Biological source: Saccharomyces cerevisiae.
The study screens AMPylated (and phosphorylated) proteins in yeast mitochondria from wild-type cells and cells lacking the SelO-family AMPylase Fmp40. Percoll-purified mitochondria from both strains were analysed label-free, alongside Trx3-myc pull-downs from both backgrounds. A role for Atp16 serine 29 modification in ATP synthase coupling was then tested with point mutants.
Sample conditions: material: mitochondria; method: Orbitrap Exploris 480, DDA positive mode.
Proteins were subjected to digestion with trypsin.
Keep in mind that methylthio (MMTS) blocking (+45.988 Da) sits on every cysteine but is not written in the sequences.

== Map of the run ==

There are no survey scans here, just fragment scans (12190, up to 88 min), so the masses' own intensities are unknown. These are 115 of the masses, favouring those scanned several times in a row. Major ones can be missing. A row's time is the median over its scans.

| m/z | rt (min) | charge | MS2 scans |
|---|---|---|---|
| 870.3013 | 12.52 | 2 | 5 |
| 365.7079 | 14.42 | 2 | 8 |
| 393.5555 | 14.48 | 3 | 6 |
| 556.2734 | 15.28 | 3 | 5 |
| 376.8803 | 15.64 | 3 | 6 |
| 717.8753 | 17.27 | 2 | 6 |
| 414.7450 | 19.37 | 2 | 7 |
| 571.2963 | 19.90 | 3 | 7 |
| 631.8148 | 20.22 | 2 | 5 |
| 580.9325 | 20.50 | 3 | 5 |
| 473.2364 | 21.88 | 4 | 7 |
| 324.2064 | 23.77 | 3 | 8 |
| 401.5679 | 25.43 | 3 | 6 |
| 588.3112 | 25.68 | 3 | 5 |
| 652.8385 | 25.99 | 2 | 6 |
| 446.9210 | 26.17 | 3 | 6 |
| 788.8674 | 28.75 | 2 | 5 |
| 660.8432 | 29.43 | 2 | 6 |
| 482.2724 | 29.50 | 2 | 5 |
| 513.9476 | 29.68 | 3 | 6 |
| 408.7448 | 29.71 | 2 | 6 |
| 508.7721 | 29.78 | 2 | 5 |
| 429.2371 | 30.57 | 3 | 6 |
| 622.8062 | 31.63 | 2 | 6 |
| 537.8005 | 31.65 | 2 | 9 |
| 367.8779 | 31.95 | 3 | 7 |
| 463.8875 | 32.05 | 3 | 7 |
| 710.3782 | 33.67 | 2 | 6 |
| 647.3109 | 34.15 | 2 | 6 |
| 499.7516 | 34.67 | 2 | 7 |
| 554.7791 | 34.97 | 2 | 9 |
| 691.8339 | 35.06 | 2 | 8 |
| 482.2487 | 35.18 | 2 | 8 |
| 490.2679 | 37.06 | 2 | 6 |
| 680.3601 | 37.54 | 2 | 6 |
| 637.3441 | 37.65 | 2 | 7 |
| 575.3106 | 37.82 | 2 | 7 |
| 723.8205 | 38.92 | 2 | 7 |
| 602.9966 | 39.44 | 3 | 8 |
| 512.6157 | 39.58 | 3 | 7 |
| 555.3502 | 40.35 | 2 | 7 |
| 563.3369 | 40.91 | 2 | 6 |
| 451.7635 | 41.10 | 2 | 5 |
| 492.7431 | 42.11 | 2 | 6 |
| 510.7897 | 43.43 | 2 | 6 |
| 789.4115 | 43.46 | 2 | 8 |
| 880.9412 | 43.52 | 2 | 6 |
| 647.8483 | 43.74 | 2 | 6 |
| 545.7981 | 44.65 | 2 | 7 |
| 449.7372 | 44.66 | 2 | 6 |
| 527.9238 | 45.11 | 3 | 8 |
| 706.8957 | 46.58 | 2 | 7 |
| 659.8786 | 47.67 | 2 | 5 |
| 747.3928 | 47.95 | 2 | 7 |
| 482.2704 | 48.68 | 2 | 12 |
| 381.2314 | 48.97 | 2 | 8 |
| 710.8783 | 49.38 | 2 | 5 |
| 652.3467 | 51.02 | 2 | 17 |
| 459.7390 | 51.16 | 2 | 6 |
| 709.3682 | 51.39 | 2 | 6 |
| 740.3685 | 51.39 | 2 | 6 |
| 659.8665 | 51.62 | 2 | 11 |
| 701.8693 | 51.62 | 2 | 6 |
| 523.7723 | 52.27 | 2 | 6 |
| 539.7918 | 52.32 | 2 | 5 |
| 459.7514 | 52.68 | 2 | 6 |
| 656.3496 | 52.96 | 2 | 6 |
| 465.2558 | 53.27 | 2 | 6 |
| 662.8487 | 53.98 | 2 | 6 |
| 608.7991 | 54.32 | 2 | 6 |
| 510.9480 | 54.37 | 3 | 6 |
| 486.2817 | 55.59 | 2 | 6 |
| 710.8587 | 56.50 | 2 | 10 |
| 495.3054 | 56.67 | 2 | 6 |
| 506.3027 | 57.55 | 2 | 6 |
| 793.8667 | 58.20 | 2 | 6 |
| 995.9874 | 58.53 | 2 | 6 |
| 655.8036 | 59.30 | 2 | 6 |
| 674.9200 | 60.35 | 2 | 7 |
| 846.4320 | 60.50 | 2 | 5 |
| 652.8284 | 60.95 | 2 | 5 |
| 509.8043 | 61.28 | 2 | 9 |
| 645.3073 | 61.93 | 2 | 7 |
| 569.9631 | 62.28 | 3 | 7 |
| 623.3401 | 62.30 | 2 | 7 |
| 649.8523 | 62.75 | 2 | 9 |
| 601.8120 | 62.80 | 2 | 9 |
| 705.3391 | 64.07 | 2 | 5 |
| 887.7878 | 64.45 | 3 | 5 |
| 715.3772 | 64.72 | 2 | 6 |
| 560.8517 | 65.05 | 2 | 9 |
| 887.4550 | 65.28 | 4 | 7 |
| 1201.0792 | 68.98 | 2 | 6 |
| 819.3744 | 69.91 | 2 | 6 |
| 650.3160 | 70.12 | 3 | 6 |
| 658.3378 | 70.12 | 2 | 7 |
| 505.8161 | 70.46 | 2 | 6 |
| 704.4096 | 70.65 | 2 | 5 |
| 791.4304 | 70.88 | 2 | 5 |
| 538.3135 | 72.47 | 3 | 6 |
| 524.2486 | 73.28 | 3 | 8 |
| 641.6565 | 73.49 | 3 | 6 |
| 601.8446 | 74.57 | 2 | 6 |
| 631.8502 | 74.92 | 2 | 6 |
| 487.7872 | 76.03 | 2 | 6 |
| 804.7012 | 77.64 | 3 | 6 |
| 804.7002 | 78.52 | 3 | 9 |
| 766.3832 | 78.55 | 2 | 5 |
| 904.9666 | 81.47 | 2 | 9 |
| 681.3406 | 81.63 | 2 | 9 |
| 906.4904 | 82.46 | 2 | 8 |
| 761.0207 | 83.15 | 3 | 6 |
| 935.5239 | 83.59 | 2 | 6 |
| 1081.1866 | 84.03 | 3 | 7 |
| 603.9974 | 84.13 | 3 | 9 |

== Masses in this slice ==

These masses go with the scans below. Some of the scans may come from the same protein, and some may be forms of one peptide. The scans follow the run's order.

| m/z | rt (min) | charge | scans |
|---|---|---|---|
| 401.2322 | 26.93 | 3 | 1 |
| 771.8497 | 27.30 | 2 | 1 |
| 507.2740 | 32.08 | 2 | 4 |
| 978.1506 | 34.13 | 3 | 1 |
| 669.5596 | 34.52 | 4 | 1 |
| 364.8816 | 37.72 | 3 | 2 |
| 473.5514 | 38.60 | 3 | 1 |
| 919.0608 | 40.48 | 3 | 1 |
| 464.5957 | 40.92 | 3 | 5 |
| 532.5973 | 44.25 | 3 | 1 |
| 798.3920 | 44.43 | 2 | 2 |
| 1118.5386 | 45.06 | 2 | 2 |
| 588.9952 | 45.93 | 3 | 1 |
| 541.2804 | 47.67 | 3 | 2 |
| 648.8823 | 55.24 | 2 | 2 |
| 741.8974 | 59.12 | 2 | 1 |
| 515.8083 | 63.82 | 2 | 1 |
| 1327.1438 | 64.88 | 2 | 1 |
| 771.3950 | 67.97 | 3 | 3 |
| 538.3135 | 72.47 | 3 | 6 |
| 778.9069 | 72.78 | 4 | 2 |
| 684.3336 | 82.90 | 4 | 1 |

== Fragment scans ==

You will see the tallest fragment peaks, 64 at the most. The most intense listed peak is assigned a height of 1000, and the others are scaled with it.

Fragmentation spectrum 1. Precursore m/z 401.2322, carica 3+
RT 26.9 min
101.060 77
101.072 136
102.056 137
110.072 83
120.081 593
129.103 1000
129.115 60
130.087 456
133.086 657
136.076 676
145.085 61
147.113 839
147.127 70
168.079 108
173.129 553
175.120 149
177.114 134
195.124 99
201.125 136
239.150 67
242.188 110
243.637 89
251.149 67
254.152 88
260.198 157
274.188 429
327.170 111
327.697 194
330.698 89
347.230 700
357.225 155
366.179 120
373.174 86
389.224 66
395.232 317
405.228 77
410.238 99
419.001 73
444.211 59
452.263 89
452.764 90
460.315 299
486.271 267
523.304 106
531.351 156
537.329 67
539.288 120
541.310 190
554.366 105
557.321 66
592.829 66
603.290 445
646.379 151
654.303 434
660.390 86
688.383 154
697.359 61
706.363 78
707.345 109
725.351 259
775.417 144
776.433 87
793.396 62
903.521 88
What each peak is:
mz,ion
147.113,y1 +K
260.198,y2 +L
347.230,y3 +S
460.315,y4 +L
531.351,y5 +A
646.379,y6 +D
775.417,y7 +E
903.521,y8 +K
452.263,y8^2
129.103,y1-18
130.087,y1-17
242.188,y2-18
168.079,b2-18
410.238,b4-17
539.288,b5-17
327.170,b6-18^2
725.351,b7-17
101.072,a1
395.232,p-18^3
373.174,int KED
444.211,int KEDA
102.056,Imm-E
452.764,y8^2+i
Top hit: QGIKEDALSLK
Certainty: 99%

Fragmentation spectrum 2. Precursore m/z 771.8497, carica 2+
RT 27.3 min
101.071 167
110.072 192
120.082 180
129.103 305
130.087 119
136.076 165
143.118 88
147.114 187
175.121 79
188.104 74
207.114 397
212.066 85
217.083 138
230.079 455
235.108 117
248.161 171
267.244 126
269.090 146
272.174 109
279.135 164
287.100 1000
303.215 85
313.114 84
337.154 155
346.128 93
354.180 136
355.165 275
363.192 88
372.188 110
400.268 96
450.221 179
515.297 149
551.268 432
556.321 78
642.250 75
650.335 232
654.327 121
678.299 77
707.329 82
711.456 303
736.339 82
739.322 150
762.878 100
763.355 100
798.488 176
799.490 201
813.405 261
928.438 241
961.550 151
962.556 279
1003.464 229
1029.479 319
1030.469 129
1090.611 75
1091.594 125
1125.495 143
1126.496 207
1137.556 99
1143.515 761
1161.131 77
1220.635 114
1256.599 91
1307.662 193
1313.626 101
What each peak is:
mz,ion
147.114,y1 +K
248.161,y2 +T
363.192,y3 +D
450.221,y4 +S
551.268,y5 +T
650.335,y6 +V
813.405,y7 +Y
928.438,y8 +D
1029.479,y9 +T
1143.515,y10 +N
1256.599,y11 +I
1313.626,y12 +G
230.079,b2 +DN
287.100,b3 +G
129.103,y1-18
130.087,y1-17
1125.495,y10-18
1126.496,y10-17
212.066,b2-18
269.090,b3-18
217.083,int TD
136.076,Imm-Y
Top hit: DNGINTDYVTSDTK
Certainty: 99%

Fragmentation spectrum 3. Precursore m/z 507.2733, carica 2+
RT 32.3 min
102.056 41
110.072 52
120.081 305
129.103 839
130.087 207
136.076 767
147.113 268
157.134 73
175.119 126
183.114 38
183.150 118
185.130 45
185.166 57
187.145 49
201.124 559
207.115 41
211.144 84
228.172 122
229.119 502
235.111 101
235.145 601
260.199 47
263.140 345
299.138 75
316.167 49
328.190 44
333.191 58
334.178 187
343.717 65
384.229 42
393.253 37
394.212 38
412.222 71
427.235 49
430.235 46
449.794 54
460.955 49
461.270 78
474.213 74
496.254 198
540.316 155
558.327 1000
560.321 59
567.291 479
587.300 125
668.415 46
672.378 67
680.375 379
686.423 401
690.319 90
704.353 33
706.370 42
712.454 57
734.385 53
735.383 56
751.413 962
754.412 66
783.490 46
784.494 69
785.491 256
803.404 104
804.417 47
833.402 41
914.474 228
What each peak is:
mz,ion
175.119,y1 +R
333.191,y3 +AS
496.254,y4 +Y
567.291,y5 +A
680.375,y6 +L
751.413,y7 +A
914.474,y8 +Y
263.140,b2 +VY
334.178,b3 +A
316.167,b3-18
734.385,b7-18
235.145,a2
136.076,Imm-Y
Top hit: VYALAYASR
Certainty: 99%
Another precursor seems to contribute: REMGLFANVRPVK, 3+, precursor 506.29. Ions: y1 147.113, b4 474.213, b5 587.300, y6 712.454, y7 783.490

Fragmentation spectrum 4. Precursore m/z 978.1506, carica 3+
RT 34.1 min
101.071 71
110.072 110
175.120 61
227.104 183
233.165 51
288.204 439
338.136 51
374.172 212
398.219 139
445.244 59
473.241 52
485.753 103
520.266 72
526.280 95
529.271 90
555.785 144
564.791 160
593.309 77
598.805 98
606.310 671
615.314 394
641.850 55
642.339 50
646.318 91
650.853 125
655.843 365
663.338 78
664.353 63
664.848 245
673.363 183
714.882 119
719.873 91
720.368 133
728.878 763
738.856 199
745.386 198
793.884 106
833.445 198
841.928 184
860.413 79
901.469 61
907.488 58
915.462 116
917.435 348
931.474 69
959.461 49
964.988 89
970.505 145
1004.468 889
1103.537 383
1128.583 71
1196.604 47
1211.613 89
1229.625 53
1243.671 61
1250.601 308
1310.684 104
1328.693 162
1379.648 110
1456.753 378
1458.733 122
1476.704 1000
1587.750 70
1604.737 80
What each peak is:
mz,ion
175.120,y1 +R
288.204,y2 +I
646.318,y5 +NED
745.386,y6 +V
860.413,y7 +D
917.435,y8 +G
1004.468,y9 +S
1103.537,y10 +V
1250.601,y11 +F
1379.648,y12 +E
1476.704,y13 +P
738.856,y13^2
398.219,b3 +IFH
526.280,b4 +Q
663.338,b5 +H
833.445,b7 +GI
970.505,b8 +H
485.753,b8^2
529.271,b9^2 +S
1128.583,b10 +A
564.791,b10^2
1229.625,b11 +T
615.314,b11^2
1328.693,b12 +V
664.848,b12^2
1456.753,b13 +Q
728.878,b13^2
841.928,b15^2 +PE
915.462,b16^2 +F
964.988,b17^2 +V
793.884,y14-18^2
520.266,b9-18^2
555.785,b10-18^2
1211.613,b11-18
606.310,b11-18^2
1310.684,b12-18
655.843,b12-18^2
719.873,b13-18^2
233.165,a2
227.104,int PE
374.172,int PEF
473.241,int PEFV
101.071,Imm-Q
110.072,Imm-H
720.368,b13-18^2+i
Top hit: IFHQHGIHSATVQPEFVSGDVNEDIR
Certainty: 99%

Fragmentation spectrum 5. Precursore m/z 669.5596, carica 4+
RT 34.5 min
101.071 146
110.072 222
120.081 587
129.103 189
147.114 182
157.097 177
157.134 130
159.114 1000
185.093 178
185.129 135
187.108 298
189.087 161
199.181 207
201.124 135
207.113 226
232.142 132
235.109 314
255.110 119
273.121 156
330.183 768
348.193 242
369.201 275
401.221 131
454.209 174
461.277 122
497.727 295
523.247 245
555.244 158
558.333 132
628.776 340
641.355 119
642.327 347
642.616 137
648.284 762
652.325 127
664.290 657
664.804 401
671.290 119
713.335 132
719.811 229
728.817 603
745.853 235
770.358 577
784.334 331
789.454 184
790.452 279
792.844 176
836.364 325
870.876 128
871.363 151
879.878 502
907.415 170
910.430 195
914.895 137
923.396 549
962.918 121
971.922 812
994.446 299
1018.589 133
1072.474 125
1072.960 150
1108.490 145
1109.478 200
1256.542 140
What each peak is:
mz,ion
232.142,y2 +GR
369.201,y3 +H
713.335,y6 +NTE
770.358,y7 +G
907.415,y8 +H
454.209,y8^2
994.446,y9 +S
497.727,y9^2
1109.478,y10 +D
555.244,y10^2
1256.542,y11 +F
628.776,y11^2
664.290,y12^2 +A
728.817,y13^2 +E
792.844,y14^2 +Q
836.364,y15^2 +S
879.878,y16^2 +S
923.396,y17^2 +S
971.922,y18^2 +P
648.284,y18^3
235.109,b2 +FS
348.193,b3 +I
461.277,b4 +I
719.811,y13-18^2
784.334,y14-17^2
870.876,y16-18^2
871.363,y16-17^2
962.918,y18-18^2
330.183,b3-18
207.113,a2
157.097,int SP-28
157.134,int IA-28
185.093,int SP
185.129,int IA
201.124,int SI
255.110,int GNT-18
273.121,int GNT
101.071,Imm-Q
110.072,Imm-H
120.081,Imm-F
Top hit: FSIIAGGSPSSSQEAFDSHGNTEHGR
Certainty: 99%

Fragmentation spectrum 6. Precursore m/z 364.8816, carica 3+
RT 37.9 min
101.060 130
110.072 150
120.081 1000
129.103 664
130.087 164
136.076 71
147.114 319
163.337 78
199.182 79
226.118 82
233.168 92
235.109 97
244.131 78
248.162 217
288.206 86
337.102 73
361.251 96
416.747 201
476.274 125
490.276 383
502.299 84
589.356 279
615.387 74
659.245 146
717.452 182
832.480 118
What each peak is:
mz,ion
147.114,y1 +K
248.162,y2 +T
361.251,y3 +L
476.274,y4 +D
589.356,y5 +L
717.452,y6 +K
832.480,y7 +D
416.747,y7^2
490.276,y8^2 +F
129.103,y1-18
130.087,y1-17
244.131,b4-17^2
233.168,a2
120.081,Imm-F
Top hit: IFDKLDLTK
Certainty: 99%

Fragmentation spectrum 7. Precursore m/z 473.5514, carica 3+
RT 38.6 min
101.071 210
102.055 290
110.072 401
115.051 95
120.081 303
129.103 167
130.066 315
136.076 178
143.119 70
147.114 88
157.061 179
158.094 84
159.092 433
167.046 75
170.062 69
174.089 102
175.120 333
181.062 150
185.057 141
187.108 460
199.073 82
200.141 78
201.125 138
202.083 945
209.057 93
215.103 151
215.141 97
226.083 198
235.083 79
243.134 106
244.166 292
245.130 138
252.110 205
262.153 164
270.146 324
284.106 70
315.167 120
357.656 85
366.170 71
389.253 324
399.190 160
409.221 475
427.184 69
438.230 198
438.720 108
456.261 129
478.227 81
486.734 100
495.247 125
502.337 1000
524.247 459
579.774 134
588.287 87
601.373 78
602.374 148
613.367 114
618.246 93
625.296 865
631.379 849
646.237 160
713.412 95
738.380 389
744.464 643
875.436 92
What each peak is:
mz,ion
175.120,y1 +R
262.153,y2 +S
409.221,y3 +F
524.247,y4 +D
625.296,y5 +T
738.380,y6 +I
875.436,y7 +H
438.230,y7^2
495.247,y8^2 +N
588.287,y9^2 +W
158.094,y1-17
486.734,y8-17^2
579.774,y9-17^2
226.083,b2-18
102.055,a1
110.072,Imm-H
120.081,Imm-F
159.092,Imm-W
Top hit: ENWNHITDFSR
Certainty: 99%

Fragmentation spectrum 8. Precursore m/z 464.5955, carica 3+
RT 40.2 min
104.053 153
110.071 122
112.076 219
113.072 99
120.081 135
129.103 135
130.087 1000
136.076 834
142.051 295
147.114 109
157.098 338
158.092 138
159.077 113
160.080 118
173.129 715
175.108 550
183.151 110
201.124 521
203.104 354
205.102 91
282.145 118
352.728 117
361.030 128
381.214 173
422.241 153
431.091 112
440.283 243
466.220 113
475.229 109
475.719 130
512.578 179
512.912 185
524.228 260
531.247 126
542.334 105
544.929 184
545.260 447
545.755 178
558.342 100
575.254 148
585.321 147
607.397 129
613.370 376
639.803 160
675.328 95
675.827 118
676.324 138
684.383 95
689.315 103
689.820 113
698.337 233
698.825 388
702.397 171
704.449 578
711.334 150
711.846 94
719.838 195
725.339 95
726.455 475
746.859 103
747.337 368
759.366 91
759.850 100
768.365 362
What each peak is:
mz,ion
147.114,y1 +K
607.397,y5
704.449,y6 +P
352.728,y6^2
575.254,b5
129.103,y1-18
130.087,y1-17
768.365,b7-17
205.102,a2
104.053,Imm-M
110.071,Imm-H
Top hit: MTENVLPPHILK
Certainty: 90%

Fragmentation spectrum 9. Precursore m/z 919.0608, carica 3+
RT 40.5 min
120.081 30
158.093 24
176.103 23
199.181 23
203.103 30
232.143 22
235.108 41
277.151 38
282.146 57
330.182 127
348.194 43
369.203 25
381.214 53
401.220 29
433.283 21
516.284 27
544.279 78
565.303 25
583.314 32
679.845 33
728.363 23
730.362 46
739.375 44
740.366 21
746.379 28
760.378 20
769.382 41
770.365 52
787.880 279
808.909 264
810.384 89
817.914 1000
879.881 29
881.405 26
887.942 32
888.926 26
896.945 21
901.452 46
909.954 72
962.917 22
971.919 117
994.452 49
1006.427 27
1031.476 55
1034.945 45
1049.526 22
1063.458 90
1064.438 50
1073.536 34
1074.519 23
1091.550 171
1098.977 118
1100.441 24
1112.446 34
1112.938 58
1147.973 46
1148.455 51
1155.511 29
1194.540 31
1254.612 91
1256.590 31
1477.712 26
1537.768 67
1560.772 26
Relative to scan 5, this peptide measures about 79.95 Da heavier. Recurring here: that scan's b2, b3, y2, y3, y7, y9, y16^2 and y18^2.
What each peak is:
mz,ion
232.143,y2 +GR
369.203,y3 +H
770.365,y7
994.452,y9 +SH
879.881,y16^2
971.919,y18^2 +PS
1112.446,y21^2 +GGS[Phospho]
1147.973,y22^2 +A
235.108,b2 +FS
348.194,b3 +I
158.093,y1-17
962.917,y18-18^2
1006.427,y19-98^2
1034.945,y20-98^2
1063.458,y21-98^2
1098.977,y22-98^2
1155.511,y23-98^2
330.182,b3-18
1073.536,b12-98
120.081,Imm-F
Top hit: FSIIAGGS[Phospho]PSSSQEAFDSHGNTEHGR
Certainty: 85%
Competing matches: FSIIAGGSPS[Phospho]SSQEAFDSHGNTEHGR [10%]

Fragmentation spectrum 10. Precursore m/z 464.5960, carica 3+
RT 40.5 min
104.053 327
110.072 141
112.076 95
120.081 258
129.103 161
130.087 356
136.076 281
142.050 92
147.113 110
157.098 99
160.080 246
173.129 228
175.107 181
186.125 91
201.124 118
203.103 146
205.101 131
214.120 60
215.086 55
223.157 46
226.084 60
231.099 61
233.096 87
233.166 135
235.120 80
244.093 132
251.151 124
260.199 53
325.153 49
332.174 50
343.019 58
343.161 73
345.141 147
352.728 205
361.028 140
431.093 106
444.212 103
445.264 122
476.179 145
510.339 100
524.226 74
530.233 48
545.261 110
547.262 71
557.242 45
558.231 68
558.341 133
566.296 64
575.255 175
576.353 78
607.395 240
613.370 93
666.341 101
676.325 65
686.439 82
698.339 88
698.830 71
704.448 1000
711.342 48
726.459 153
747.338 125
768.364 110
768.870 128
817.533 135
Same precursor as scan 8 and at about the same time. The peaks in common include that scan's b5, y1, y5, y6 and y6^2.
What each peak is:
mz,ion
147.113,y1 +K
260.199,y2 +L
510.339,y4 +HI
607.395,y5 +P
704.448,y6 +P
352.728,y6^2
817.533,y7 +L
233.096,b2 +MT
476.179,b4 +EN
575.255,b5 +V
129.103,y1-18
130.087,y1-17
215.086,b2-18
557.242,b5-18
558.231,b5-17
768.364,b7-17
205.101,a2
186.125,int NV-28
203.103,int TE-28
214.120,int NV
223.157,int HI-28
226.084,int EN-18
231.099,int TE
235.120,int PH
244.093,int EN
251.151,int HI
325.153,int ENV-18
332.174,int PPH
343.161,int ENV
345.141,int TEN
444.212,int TENV
558.341,int PPHIL
104.053,Imm-M
110.072,Imm-H
Top hit: MTENVLPPHILK
Certainty: 99%

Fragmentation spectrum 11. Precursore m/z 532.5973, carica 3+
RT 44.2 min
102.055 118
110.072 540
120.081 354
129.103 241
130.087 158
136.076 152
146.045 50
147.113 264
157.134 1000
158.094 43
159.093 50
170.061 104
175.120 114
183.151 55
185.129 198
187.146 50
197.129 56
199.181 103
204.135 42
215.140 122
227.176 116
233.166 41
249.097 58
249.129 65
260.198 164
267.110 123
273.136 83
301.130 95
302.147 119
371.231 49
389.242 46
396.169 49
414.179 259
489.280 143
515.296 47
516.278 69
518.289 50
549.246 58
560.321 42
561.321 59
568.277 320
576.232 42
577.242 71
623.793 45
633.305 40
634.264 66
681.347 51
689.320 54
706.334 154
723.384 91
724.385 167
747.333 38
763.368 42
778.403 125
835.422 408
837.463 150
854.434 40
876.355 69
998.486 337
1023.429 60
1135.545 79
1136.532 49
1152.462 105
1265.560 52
What each peak is:
mz,ion
147.113,y1 +K
260.198,y2 +L
389.242,y3 +E
518.289,y4 +E
681.347,y5 +Y
778.403,y6 +P
835.422,y7 +G
998.486,y8 +Y
1135.545,y9 +H
568.277,y9^2
706.334,y11^2 +FE
185.129,b2 +AL
129.103,y1-18
130.087,y1-17
371.231,y3-18
623.793,y10-18^2
157.134,a2
249.097,int EH-18
267.110,int EH
273.136,int HY-28
301.130,int HY
396.169,int FEH-18
414.179,int FEH
577.242,int FEHY
102.055,Imm-E
110.072,Imm-H
120.081,Imm-F
136.076,Imm-Y
Top hit: ALFEHYGPYEELK
Certainty: 99%

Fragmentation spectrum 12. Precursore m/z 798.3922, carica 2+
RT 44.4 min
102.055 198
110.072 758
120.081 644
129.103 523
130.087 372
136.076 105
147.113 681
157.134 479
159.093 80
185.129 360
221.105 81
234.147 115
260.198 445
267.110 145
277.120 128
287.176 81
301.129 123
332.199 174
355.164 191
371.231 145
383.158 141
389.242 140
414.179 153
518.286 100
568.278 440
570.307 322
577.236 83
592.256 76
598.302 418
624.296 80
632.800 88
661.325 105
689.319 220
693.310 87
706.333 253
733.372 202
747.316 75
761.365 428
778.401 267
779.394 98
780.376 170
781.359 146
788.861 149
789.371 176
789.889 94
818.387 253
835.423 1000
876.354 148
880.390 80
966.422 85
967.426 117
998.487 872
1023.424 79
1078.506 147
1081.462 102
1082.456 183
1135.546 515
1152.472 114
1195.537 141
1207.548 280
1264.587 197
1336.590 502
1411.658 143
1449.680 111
Same neutral mass as scan 11, at another charge and at about the same time. The peaks in common include scan 11's y3, y4, y6, y7, y8, y9, y9^2 and y11^2.
What each peak is:
mz,ion
147.113,y1 +K
260.198,y2 +L
389.242,y3 +E
518.286,y4 +E
778.401,y6 +PY
835.423,y7 +G
998.487,y8 +Y
1135.546,y9 +H
568.278,y9^2
1264.587,y10 +E
632.800,y10^2
1411.658,y11 +F
706.333,y11^2
185.129,b2 +AL
332.199,b3 +F
598.302,b5 +EH
761.365,b6 +Y
818.387,b7 +G
1078.506,b9 +PY
1207.548,b10 +E
1336.590,b11 +E
1449.680,b12 +L
129.103,y1-18
130.087,y1-17
371.231,y3-18
157.134,a2
570.307,a5
733.372,a6
267.110,int EH
277.120,int FE
301.129,int HY
414.179,int FEH
102.055,Imm-E
110.072,Imm-H
120.081,Imm-F
136.076,Imm-Y
Top hit: ALFEHYGPYEELK
Certainty: 99%

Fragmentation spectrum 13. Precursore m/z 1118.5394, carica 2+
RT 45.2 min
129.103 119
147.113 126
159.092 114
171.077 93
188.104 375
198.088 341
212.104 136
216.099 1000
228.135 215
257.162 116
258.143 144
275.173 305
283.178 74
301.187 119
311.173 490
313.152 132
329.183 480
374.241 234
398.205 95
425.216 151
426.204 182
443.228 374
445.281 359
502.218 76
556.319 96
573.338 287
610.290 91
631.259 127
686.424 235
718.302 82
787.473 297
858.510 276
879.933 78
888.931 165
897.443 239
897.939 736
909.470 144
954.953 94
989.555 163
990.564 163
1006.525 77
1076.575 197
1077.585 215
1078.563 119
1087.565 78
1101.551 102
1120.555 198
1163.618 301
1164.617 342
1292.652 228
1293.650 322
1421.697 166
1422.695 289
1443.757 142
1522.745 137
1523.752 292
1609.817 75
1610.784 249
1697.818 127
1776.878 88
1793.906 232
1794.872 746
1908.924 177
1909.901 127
What each peak is:
mz,ion
147.113,y1 +K
275.173,y2 +Q
374.241,y3 +V
445.281,y4 +A
573.338,y5 +Q
686.424,y6 +L
787.473,y7 +T
858.510,y8 +A
989.555,y9 +M
1076.575,y10 +S
1163.618,y11 +S
1292.652,y12 +E
1421.697,y13 +E
1522.745,y14 +T
897.443,y17^2 +PSS
216.099,b2 +NT
329.183,b3 +I
443.228,b4 +N
129.103,y1-18
257.162,y2-18
258.143,y2-17
556.319,y5-17
888.931,y17-17^2
198.088,b2-18
311.173,b3-18
425.216,b4-18
426.204,b4-17
610.290,b6-17
188.104,a2
301.187,a3
212.104,int NP
228.135,int IN
502.218,int PSSTE
631.259,int PSSTEE
990.564,y9+i
1077.585,y10+i
1164.617,y11+i
1293.650,y12+i
Top hit: NTINPSSTEESSMATLQAVQK
Certainty: 99%

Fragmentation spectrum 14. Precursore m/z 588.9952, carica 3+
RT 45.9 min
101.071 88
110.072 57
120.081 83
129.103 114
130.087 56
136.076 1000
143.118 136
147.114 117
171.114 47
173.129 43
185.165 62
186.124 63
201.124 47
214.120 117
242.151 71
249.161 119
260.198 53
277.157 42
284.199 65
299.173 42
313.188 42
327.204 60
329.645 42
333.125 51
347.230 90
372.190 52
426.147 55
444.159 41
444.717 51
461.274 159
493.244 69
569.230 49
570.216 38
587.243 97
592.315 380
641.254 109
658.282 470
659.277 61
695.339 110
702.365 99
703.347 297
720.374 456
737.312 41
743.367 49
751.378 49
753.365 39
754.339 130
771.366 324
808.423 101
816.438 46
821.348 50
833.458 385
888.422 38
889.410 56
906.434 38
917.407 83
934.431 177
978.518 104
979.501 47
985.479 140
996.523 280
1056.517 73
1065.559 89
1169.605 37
What each peak is:
mz,ion
147.114,y1 +K
751.378,y7
888.422,y8 +H
444.717,y8^2
985.479,y9 +P
493.244,y9^2
1056.517,y10 +A
1169.605,y11 +I
171.114,b2 +GI
284.199,b3 +I
129.103,y1-18
130.087,y1-17
143.118,a2
110.072,Imm-H
Top hit: GIIVNVIAPHAETAMTK
Certainty: 90%

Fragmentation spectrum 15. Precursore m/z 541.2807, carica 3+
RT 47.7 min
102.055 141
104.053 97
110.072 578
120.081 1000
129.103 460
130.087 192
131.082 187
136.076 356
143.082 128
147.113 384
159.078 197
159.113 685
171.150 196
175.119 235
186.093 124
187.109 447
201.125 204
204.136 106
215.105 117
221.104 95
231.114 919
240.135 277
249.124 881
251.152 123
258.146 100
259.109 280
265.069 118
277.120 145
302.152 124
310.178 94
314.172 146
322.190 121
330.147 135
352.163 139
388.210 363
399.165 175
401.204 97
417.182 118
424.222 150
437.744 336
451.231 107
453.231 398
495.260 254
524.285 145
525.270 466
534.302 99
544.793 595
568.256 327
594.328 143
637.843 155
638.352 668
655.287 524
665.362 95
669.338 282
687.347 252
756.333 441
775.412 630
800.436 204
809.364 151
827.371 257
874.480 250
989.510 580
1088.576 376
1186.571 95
What each peak is:
mz,ion
147.113,y1 +K
310.178,y2 +Y
424.222,y4 +GG
525.270,y5 +T
638.352,y6 +L
775.412,y7 +H
388.210,y7^2
874.480,y8 +V
437.744,y8^2
989.510,y9 +D
495.260,y9^2
1088.576,y10 +V
544.793,y10^2
594.328,y11^2 +V
637.843,y12^2 +S
277.120,b2 +EF
129.103,y1-18
130.087,y1-17
259.109,b2-18
330.147,b3-18
417.182,b4-18
102.055,a1
249.124,a2
131.082,int AS-28
159.078,int AS
159.113,int SV-28
187.109,int SV
215.105,int VD
240.135,int ASV-18
251.152,int HL
258.146,int ASV
314.172,int VVD
352.163,int DVH
401.204,int SVVD
451.231,int VDVH
110.072,Imm-H
120.081,Imm-F
136.076,Imm-Y
Top hit: EFASVVDVHLTGGYK
Certainty: 99%

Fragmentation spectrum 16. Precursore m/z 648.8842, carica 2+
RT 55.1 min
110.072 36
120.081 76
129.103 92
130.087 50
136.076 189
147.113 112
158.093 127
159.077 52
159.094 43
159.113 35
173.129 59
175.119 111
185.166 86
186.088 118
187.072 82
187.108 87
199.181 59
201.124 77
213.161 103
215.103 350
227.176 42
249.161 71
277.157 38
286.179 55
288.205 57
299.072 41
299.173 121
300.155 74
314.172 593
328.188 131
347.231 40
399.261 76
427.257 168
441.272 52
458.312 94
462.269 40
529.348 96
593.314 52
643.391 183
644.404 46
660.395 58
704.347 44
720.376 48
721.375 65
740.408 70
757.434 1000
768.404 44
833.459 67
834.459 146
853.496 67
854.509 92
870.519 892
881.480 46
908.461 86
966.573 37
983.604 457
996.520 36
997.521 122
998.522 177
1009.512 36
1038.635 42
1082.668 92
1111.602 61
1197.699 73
What each peak is:
mz,ion
175.119,y1 +R
288.205,y2 +L
458.312,y4 +GI
529.348,y5 +A
643.391,y6 +N
757.434,y7 +N
870.519,y8 +I
983.604,y9 +L
1082.668,y10 +V
1197.699,y11 +D
215.103,b2 +VD
314.172,b3 +V
427.257,b4 +L
158.093,y1-17
740.408,y7-17
853.496,y8-17
966.573,y9-17
187.108,a2
286.179,a3
399.261,a4
185.166,int VL-28
186.088,int NA
199.181,int LI-28
213.161,int VL
227.176,int LI
328.188,int DVL
441.272,int DVLI
Top hit: VDVLINNAGILR
Certainty: 99%

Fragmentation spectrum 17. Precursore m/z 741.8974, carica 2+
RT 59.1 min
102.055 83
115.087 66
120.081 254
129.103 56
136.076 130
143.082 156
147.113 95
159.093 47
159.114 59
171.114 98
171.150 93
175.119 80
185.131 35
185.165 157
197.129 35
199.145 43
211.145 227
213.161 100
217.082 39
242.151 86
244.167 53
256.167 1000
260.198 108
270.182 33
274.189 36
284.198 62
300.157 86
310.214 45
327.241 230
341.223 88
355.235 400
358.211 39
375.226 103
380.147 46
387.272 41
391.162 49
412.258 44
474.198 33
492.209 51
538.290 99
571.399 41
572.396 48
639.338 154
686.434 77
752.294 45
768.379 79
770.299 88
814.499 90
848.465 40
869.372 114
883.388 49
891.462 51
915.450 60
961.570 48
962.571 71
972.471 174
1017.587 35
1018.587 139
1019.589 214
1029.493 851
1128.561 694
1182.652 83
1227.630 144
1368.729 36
What each peak is:
mz,ion
147.113,y1 +K
260.198,y2 +I
375.226,y3 +D
538.290,y4 +Y
639.338,y5 +T
768.379,y6 +E
915.450,y7 +F
972.471,y8 +G
1029.493,y9 +G
1128.561,y10 +V
1227.630,y11 +V
143.082,b2 +AA
256.167,b3 +L
355.235,b4 +V
129.103,y1-18
115.087,a2
327.241,a4
171.150,int VV-28
185.131,int AL
185.165,int LV-28
199.145,int VV
213.161,int LV
284.198,int ALV
380.147,int TYD
391.162,int GGFE
102.055,Imm-E
120.081,Imm-F
136.076,Imm-Y
Top hit: AALVVGGFETYDIK
Certainty: 99%

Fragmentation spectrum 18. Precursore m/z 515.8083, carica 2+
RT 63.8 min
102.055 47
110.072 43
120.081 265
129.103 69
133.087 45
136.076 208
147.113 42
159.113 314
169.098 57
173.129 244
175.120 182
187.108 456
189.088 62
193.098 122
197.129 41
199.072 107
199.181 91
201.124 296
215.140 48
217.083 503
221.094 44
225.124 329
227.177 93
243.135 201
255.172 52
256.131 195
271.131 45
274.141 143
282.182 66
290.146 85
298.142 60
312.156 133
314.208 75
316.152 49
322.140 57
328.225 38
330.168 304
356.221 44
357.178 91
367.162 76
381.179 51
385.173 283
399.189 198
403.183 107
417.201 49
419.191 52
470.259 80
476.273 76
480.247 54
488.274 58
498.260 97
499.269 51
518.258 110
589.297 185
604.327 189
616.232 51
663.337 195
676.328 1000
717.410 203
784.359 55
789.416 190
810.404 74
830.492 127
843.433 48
What each peak is:
mz,ion
175.120,y1 +R
604.327,y5
717.410,y6 +I
830.492,y7 +L
201.124,b2 +SL
314.208,b3 +L
173.129,a2
Top hit: SLLIQMIGR
Certainty: 99%

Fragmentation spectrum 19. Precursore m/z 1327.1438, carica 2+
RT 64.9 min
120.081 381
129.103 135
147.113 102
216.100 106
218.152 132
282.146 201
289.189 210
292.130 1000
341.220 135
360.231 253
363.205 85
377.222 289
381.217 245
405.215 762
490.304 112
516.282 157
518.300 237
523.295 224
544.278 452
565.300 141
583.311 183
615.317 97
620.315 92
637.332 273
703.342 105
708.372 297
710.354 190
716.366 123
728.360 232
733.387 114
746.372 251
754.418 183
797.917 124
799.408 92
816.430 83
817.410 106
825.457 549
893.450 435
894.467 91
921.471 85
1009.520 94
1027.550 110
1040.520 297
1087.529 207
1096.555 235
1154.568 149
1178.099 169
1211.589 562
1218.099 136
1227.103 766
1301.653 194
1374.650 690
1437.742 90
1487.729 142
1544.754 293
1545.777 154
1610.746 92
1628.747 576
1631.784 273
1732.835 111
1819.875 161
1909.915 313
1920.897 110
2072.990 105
What each peak is:
mz,ion
147.113,y1 +K
218.152,y2 +A
289.189,y3 +A
523.295,y5 +YA
637.332,y6 +N
708.372,y7 +A
893.450,y9 +GQ
1040.520,y10 +F
1154.568,y11 +N
1211.589,y12 +G
1374.650,y13 +Y
1487.729,y14 +I
1544.754,y15 +G
1631.784,y16 +S
1732.835,y17 +T
1819.875,y18 +S
1920.897,y19 +T
292.130,b3 +SGF
405.215,b4 +I
518.300,b5 +I
733.387,b7 +NT
921.471,b9 +TS
129.103,y1-18
615.317,b6-17
716.366,b7-17
816.430,b8-18
817.410,b8-17
377.222,a4
490.304,a5
216.100,int NT
341.220,int IIN
120.081,Imm-F
Top hit: SGFIINTTSTSGIYGNFGQANYAAAK
Certainty: 99%

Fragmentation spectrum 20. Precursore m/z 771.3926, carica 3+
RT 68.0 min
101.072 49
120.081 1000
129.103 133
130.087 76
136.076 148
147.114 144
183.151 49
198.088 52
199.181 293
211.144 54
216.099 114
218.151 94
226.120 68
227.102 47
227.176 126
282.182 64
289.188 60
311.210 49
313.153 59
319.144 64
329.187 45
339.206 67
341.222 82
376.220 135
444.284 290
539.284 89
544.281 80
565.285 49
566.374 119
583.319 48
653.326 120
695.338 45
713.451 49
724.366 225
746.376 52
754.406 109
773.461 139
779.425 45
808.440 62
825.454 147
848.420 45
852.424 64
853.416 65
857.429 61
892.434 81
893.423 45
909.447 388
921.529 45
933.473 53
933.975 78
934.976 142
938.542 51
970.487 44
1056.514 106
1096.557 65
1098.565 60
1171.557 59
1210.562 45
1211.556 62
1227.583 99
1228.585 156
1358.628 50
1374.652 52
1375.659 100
What each peak is:
mz,ion
147.114,y1 +K
218.151,y2 +A
289.188,y3 +A
376.220,y4 +S
539.284,y5 +Y
653.326,y6 +N
724.366,y7 +A
852.424,y8 +Q
909.447,y9 +G
1056.514,y10 +F
1227.583,y12 +GN
1374.652,y13 +F
227.176,b2 +II
341.222,b3 +N
825.454,b9
938.542,b10 +L
129.103,y1-18
130.087,y1-17
1210.562,y12-17
848.420,y17-17^2
199.181,a2
198.088,int NT-18
216.099,int NT
226.120,int PAG
313.153,int SPAG
319.144,int FGN
339.206,int PAGL
101.072,Imm-Q
120.081,Imm-F
136.076,Imm-Y
1211.556,y12-17+i
Top hit: IINTASPAGLFGNFGQANYSAAK
Certainty: 99%

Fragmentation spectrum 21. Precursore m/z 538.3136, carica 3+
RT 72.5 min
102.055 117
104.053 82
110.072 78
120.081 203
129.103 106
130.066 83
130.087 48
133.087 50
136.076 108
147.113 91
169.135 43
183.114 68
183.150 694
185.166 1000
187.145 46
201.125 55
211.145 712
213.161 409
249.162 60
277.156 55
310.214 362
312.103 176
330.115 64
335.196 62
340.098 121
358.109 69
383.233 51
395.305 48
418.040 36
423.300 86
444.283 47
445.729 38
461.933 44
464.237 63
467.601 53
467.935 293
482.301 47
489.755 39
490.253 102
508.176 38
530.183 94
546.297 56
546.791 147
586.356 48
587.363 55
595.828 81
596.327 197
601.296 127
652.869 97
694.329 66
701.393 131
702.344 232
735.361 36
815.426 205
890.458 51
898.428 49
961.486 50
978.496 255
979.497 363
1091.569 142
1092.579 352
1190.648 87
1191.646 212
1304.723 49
What each peak is:
mz,ion
147.113,y1 +K
335.196,y3 +ST
464.237,y4 +E
601.296,y5 +H
702.344,y6 +T
815.426,y7 +L
978.496,y8 +Y
489.755,y8^2
1091.569,y9 +L
546.297,y9^2
1190.648,y10 +V
595.828,y10^2
467.601,y12^3 +PL
213.161,b2 +IV
310.214,b3 +P
423.300,b4 +L
129.103,y1-18
130.087,y1-17
185.166,a2
395.305,a4
102.055,Imm-E
110.072,Imm-H
136.076,Imm-Y
Top hit: IVPLVLYLTHESTK
Certainty: 99%

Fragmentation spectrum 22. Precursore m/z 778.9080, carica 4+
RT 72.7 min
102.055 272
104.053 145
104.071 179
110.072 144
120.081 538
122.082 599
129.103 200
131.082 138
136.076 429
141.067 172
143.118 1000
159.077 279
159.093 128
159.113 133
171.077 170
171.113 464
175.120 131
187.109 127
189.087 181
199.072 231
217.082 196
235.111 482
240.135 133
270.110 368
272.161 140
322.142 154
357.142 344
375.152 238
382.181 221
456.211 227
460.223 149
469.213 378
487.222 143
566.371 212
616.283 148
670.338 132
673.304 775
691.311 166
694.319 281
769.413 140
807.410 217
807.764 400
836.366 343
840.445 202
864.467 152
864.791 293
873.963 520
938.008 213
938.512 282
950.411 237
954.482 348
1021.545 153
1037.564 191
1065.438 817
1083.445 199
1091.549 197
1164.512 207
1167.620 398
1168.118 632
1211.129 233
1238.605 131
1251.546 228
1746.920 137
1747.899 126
What each peak is:
mz,ion
175.120,y1 +R
670.338,y5
769.413,y6 +V
840.445,y7 +A
954.482,y8 +N
1091.549,y9 +H
1746.920,y15
873.963,y15^2
1037.564,y18^2 +AQK
1167.620,y20^2 +PY
1211.129,y21^2 +S
807.764,y21^3
864.467,y23^3 +AV
171.113,b2 +GI
272.161,b3 +T
1238.605,b12
938.008,b18^2
143.118,a2
322.142,int SYA
460.223,int PYAQ
110.072,Imm-H
120.081,Imm-F
136.076,Imm-Y
938.512,b18^2+i
1168.118,y20^2+i
Top hit: GITSYAVSPYAQKPLQGIFHNAVFNSFR
Certainty: 99%

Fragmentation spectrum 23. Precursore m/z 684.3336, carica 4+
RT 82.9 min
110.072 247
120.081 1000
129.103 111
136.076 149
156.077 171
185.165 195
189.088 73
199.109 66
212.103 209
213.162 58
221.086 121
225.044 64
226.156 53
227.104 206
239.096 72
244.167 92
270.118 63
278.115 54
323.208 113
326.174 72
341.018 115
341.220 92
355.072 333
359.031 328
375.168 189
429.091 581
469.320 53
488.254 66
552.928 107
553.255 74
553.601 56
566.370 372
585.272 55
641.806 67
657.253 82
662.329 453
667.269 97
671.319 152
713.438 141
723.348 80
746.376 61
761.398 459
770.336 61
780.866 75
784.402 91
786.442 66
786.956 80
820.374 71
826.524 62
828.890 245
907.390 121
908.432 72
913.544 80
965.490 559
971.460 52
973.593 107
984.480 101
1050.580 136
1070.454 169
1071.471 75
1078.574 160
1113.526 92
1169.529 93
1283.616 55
What each peak is:
mz,ion
156.077,y1 +H
270.118,y2 +N
657.253,y5 +EEE
770.336,y6 +I
907.390,y7 +H
1070.454,y8 +Y
1169.529,y9 +V
585.272,y9^2
641.806,y10^2 +L
723.348,y11^2 +Y
828.890,y13^2 +PN
552.928,y13^3
662.329,b5
761.398,b6 +V
965.490,b8 +FG
1078.574,b9 +L
820.374,y13-17^2
1050.580,a9
185.165,int LV-28
212.103,int PN
213.162,int LV
278.115,int NY
375.168,int PNY
488.254,int LPNY
110.072,Imm-H
120.081,Imm-F
136.076,Imm-Y
Top hit: RLNYDVFGLPNYLVYHIEEENH
Certainty: 99%

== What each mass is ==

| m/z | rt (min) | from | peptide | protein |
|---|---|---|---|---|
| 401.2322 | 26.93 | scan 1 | QGIKEDALSLK | OM45 |
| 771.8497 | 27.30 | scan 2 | DNGINTDYVTSDTK | IRC3 |
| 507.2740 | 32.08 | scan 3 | VYALAYASR | FOX2 |
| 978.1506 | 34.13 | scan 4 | IFHQHGIHSATVQPEFVSGDVNEDIR | ZRC1 |
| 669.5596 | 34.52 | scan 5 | FSIIAGGSPSSSQEAFDSHGNTEHGR | ZRC1 |
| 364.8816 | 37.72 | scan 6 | IFDKLDLTK | MTF1 |
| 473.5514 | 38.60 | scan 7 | ENWNHITDFSR | FOX2 |
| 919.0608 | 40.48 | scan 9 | FSIIAGGS[Phospho]PSSSQEAFDSHGNTEHGR (site uncertain) | ZRC1 |
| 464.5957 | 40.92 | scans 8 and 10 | MTENVLPPHILK | FOX2 |
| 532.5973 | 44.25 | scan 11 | ALFEHYGPYEELK | FOX2 |
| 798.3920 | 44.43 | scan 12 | ALFEHYGPYEELK | FOX2 |
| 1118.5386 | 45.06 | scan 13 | NTINPSSTEESSMATLQAVQK | FOX2 |
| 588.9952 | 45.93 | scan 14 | GIIVNVIAPHAETAMTK | FOX2 |
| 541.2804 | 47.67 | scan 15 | EFASVVDVHLTGGYK | FOX2 |
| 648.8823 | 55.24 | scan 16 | VDVLINNAGILR | FOX2 |
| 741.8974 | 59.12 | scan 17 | AALVVGGFETYDIK | FOX2 |
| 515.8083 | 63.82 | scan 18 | SLLIQMIGR | IRC3 |
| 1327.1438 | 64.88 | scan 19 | SGFIINTTSTSGIYGNFGQANYAAAK | FOX2 |
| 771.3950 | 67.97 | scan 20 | IINTASPAGLFGNFGQANYSAAK | FOX2 |
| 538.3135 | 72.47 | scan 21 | IVPLVLYLTHESTK | FOX2 |
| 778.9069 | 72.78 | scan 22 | GITSYAVSPYAQKPLQGIFHNAVFNSFR | QCR8 |
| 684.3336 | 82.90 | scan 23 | RLNYDVFGLPNYLVYHIEEENH | MNN9 |

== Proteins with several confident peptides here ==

- Scans 2 and 18: 2 peptides of Putative ATP-dependent helicase IRC3 (IRC3, Q06683). These scans cover residues 300-313 and 360-368 of its 689 residues.
- Scans 3, 7, 8, 10, 11, 12, 13, 14, 15, 16, 17, 19, 20 and 21: 12 peptides of Peroxisomal hydratase-dehydrogenase-epimerase (FOX2, Q02207). These scans cover residues 24-32, 94-105, 116-130, 147-169, 201-212, 219-232, 448-473, 491-507, 581-612, 723-736 and 836-848 of its 900 residues.
- Scans 4, 5 and 9: 2 peptides of Vacuolar zinc transporter ZRC1 (ZRC1, P20107). These scans cover residues 358-383 and 386-411 of its 442 residues.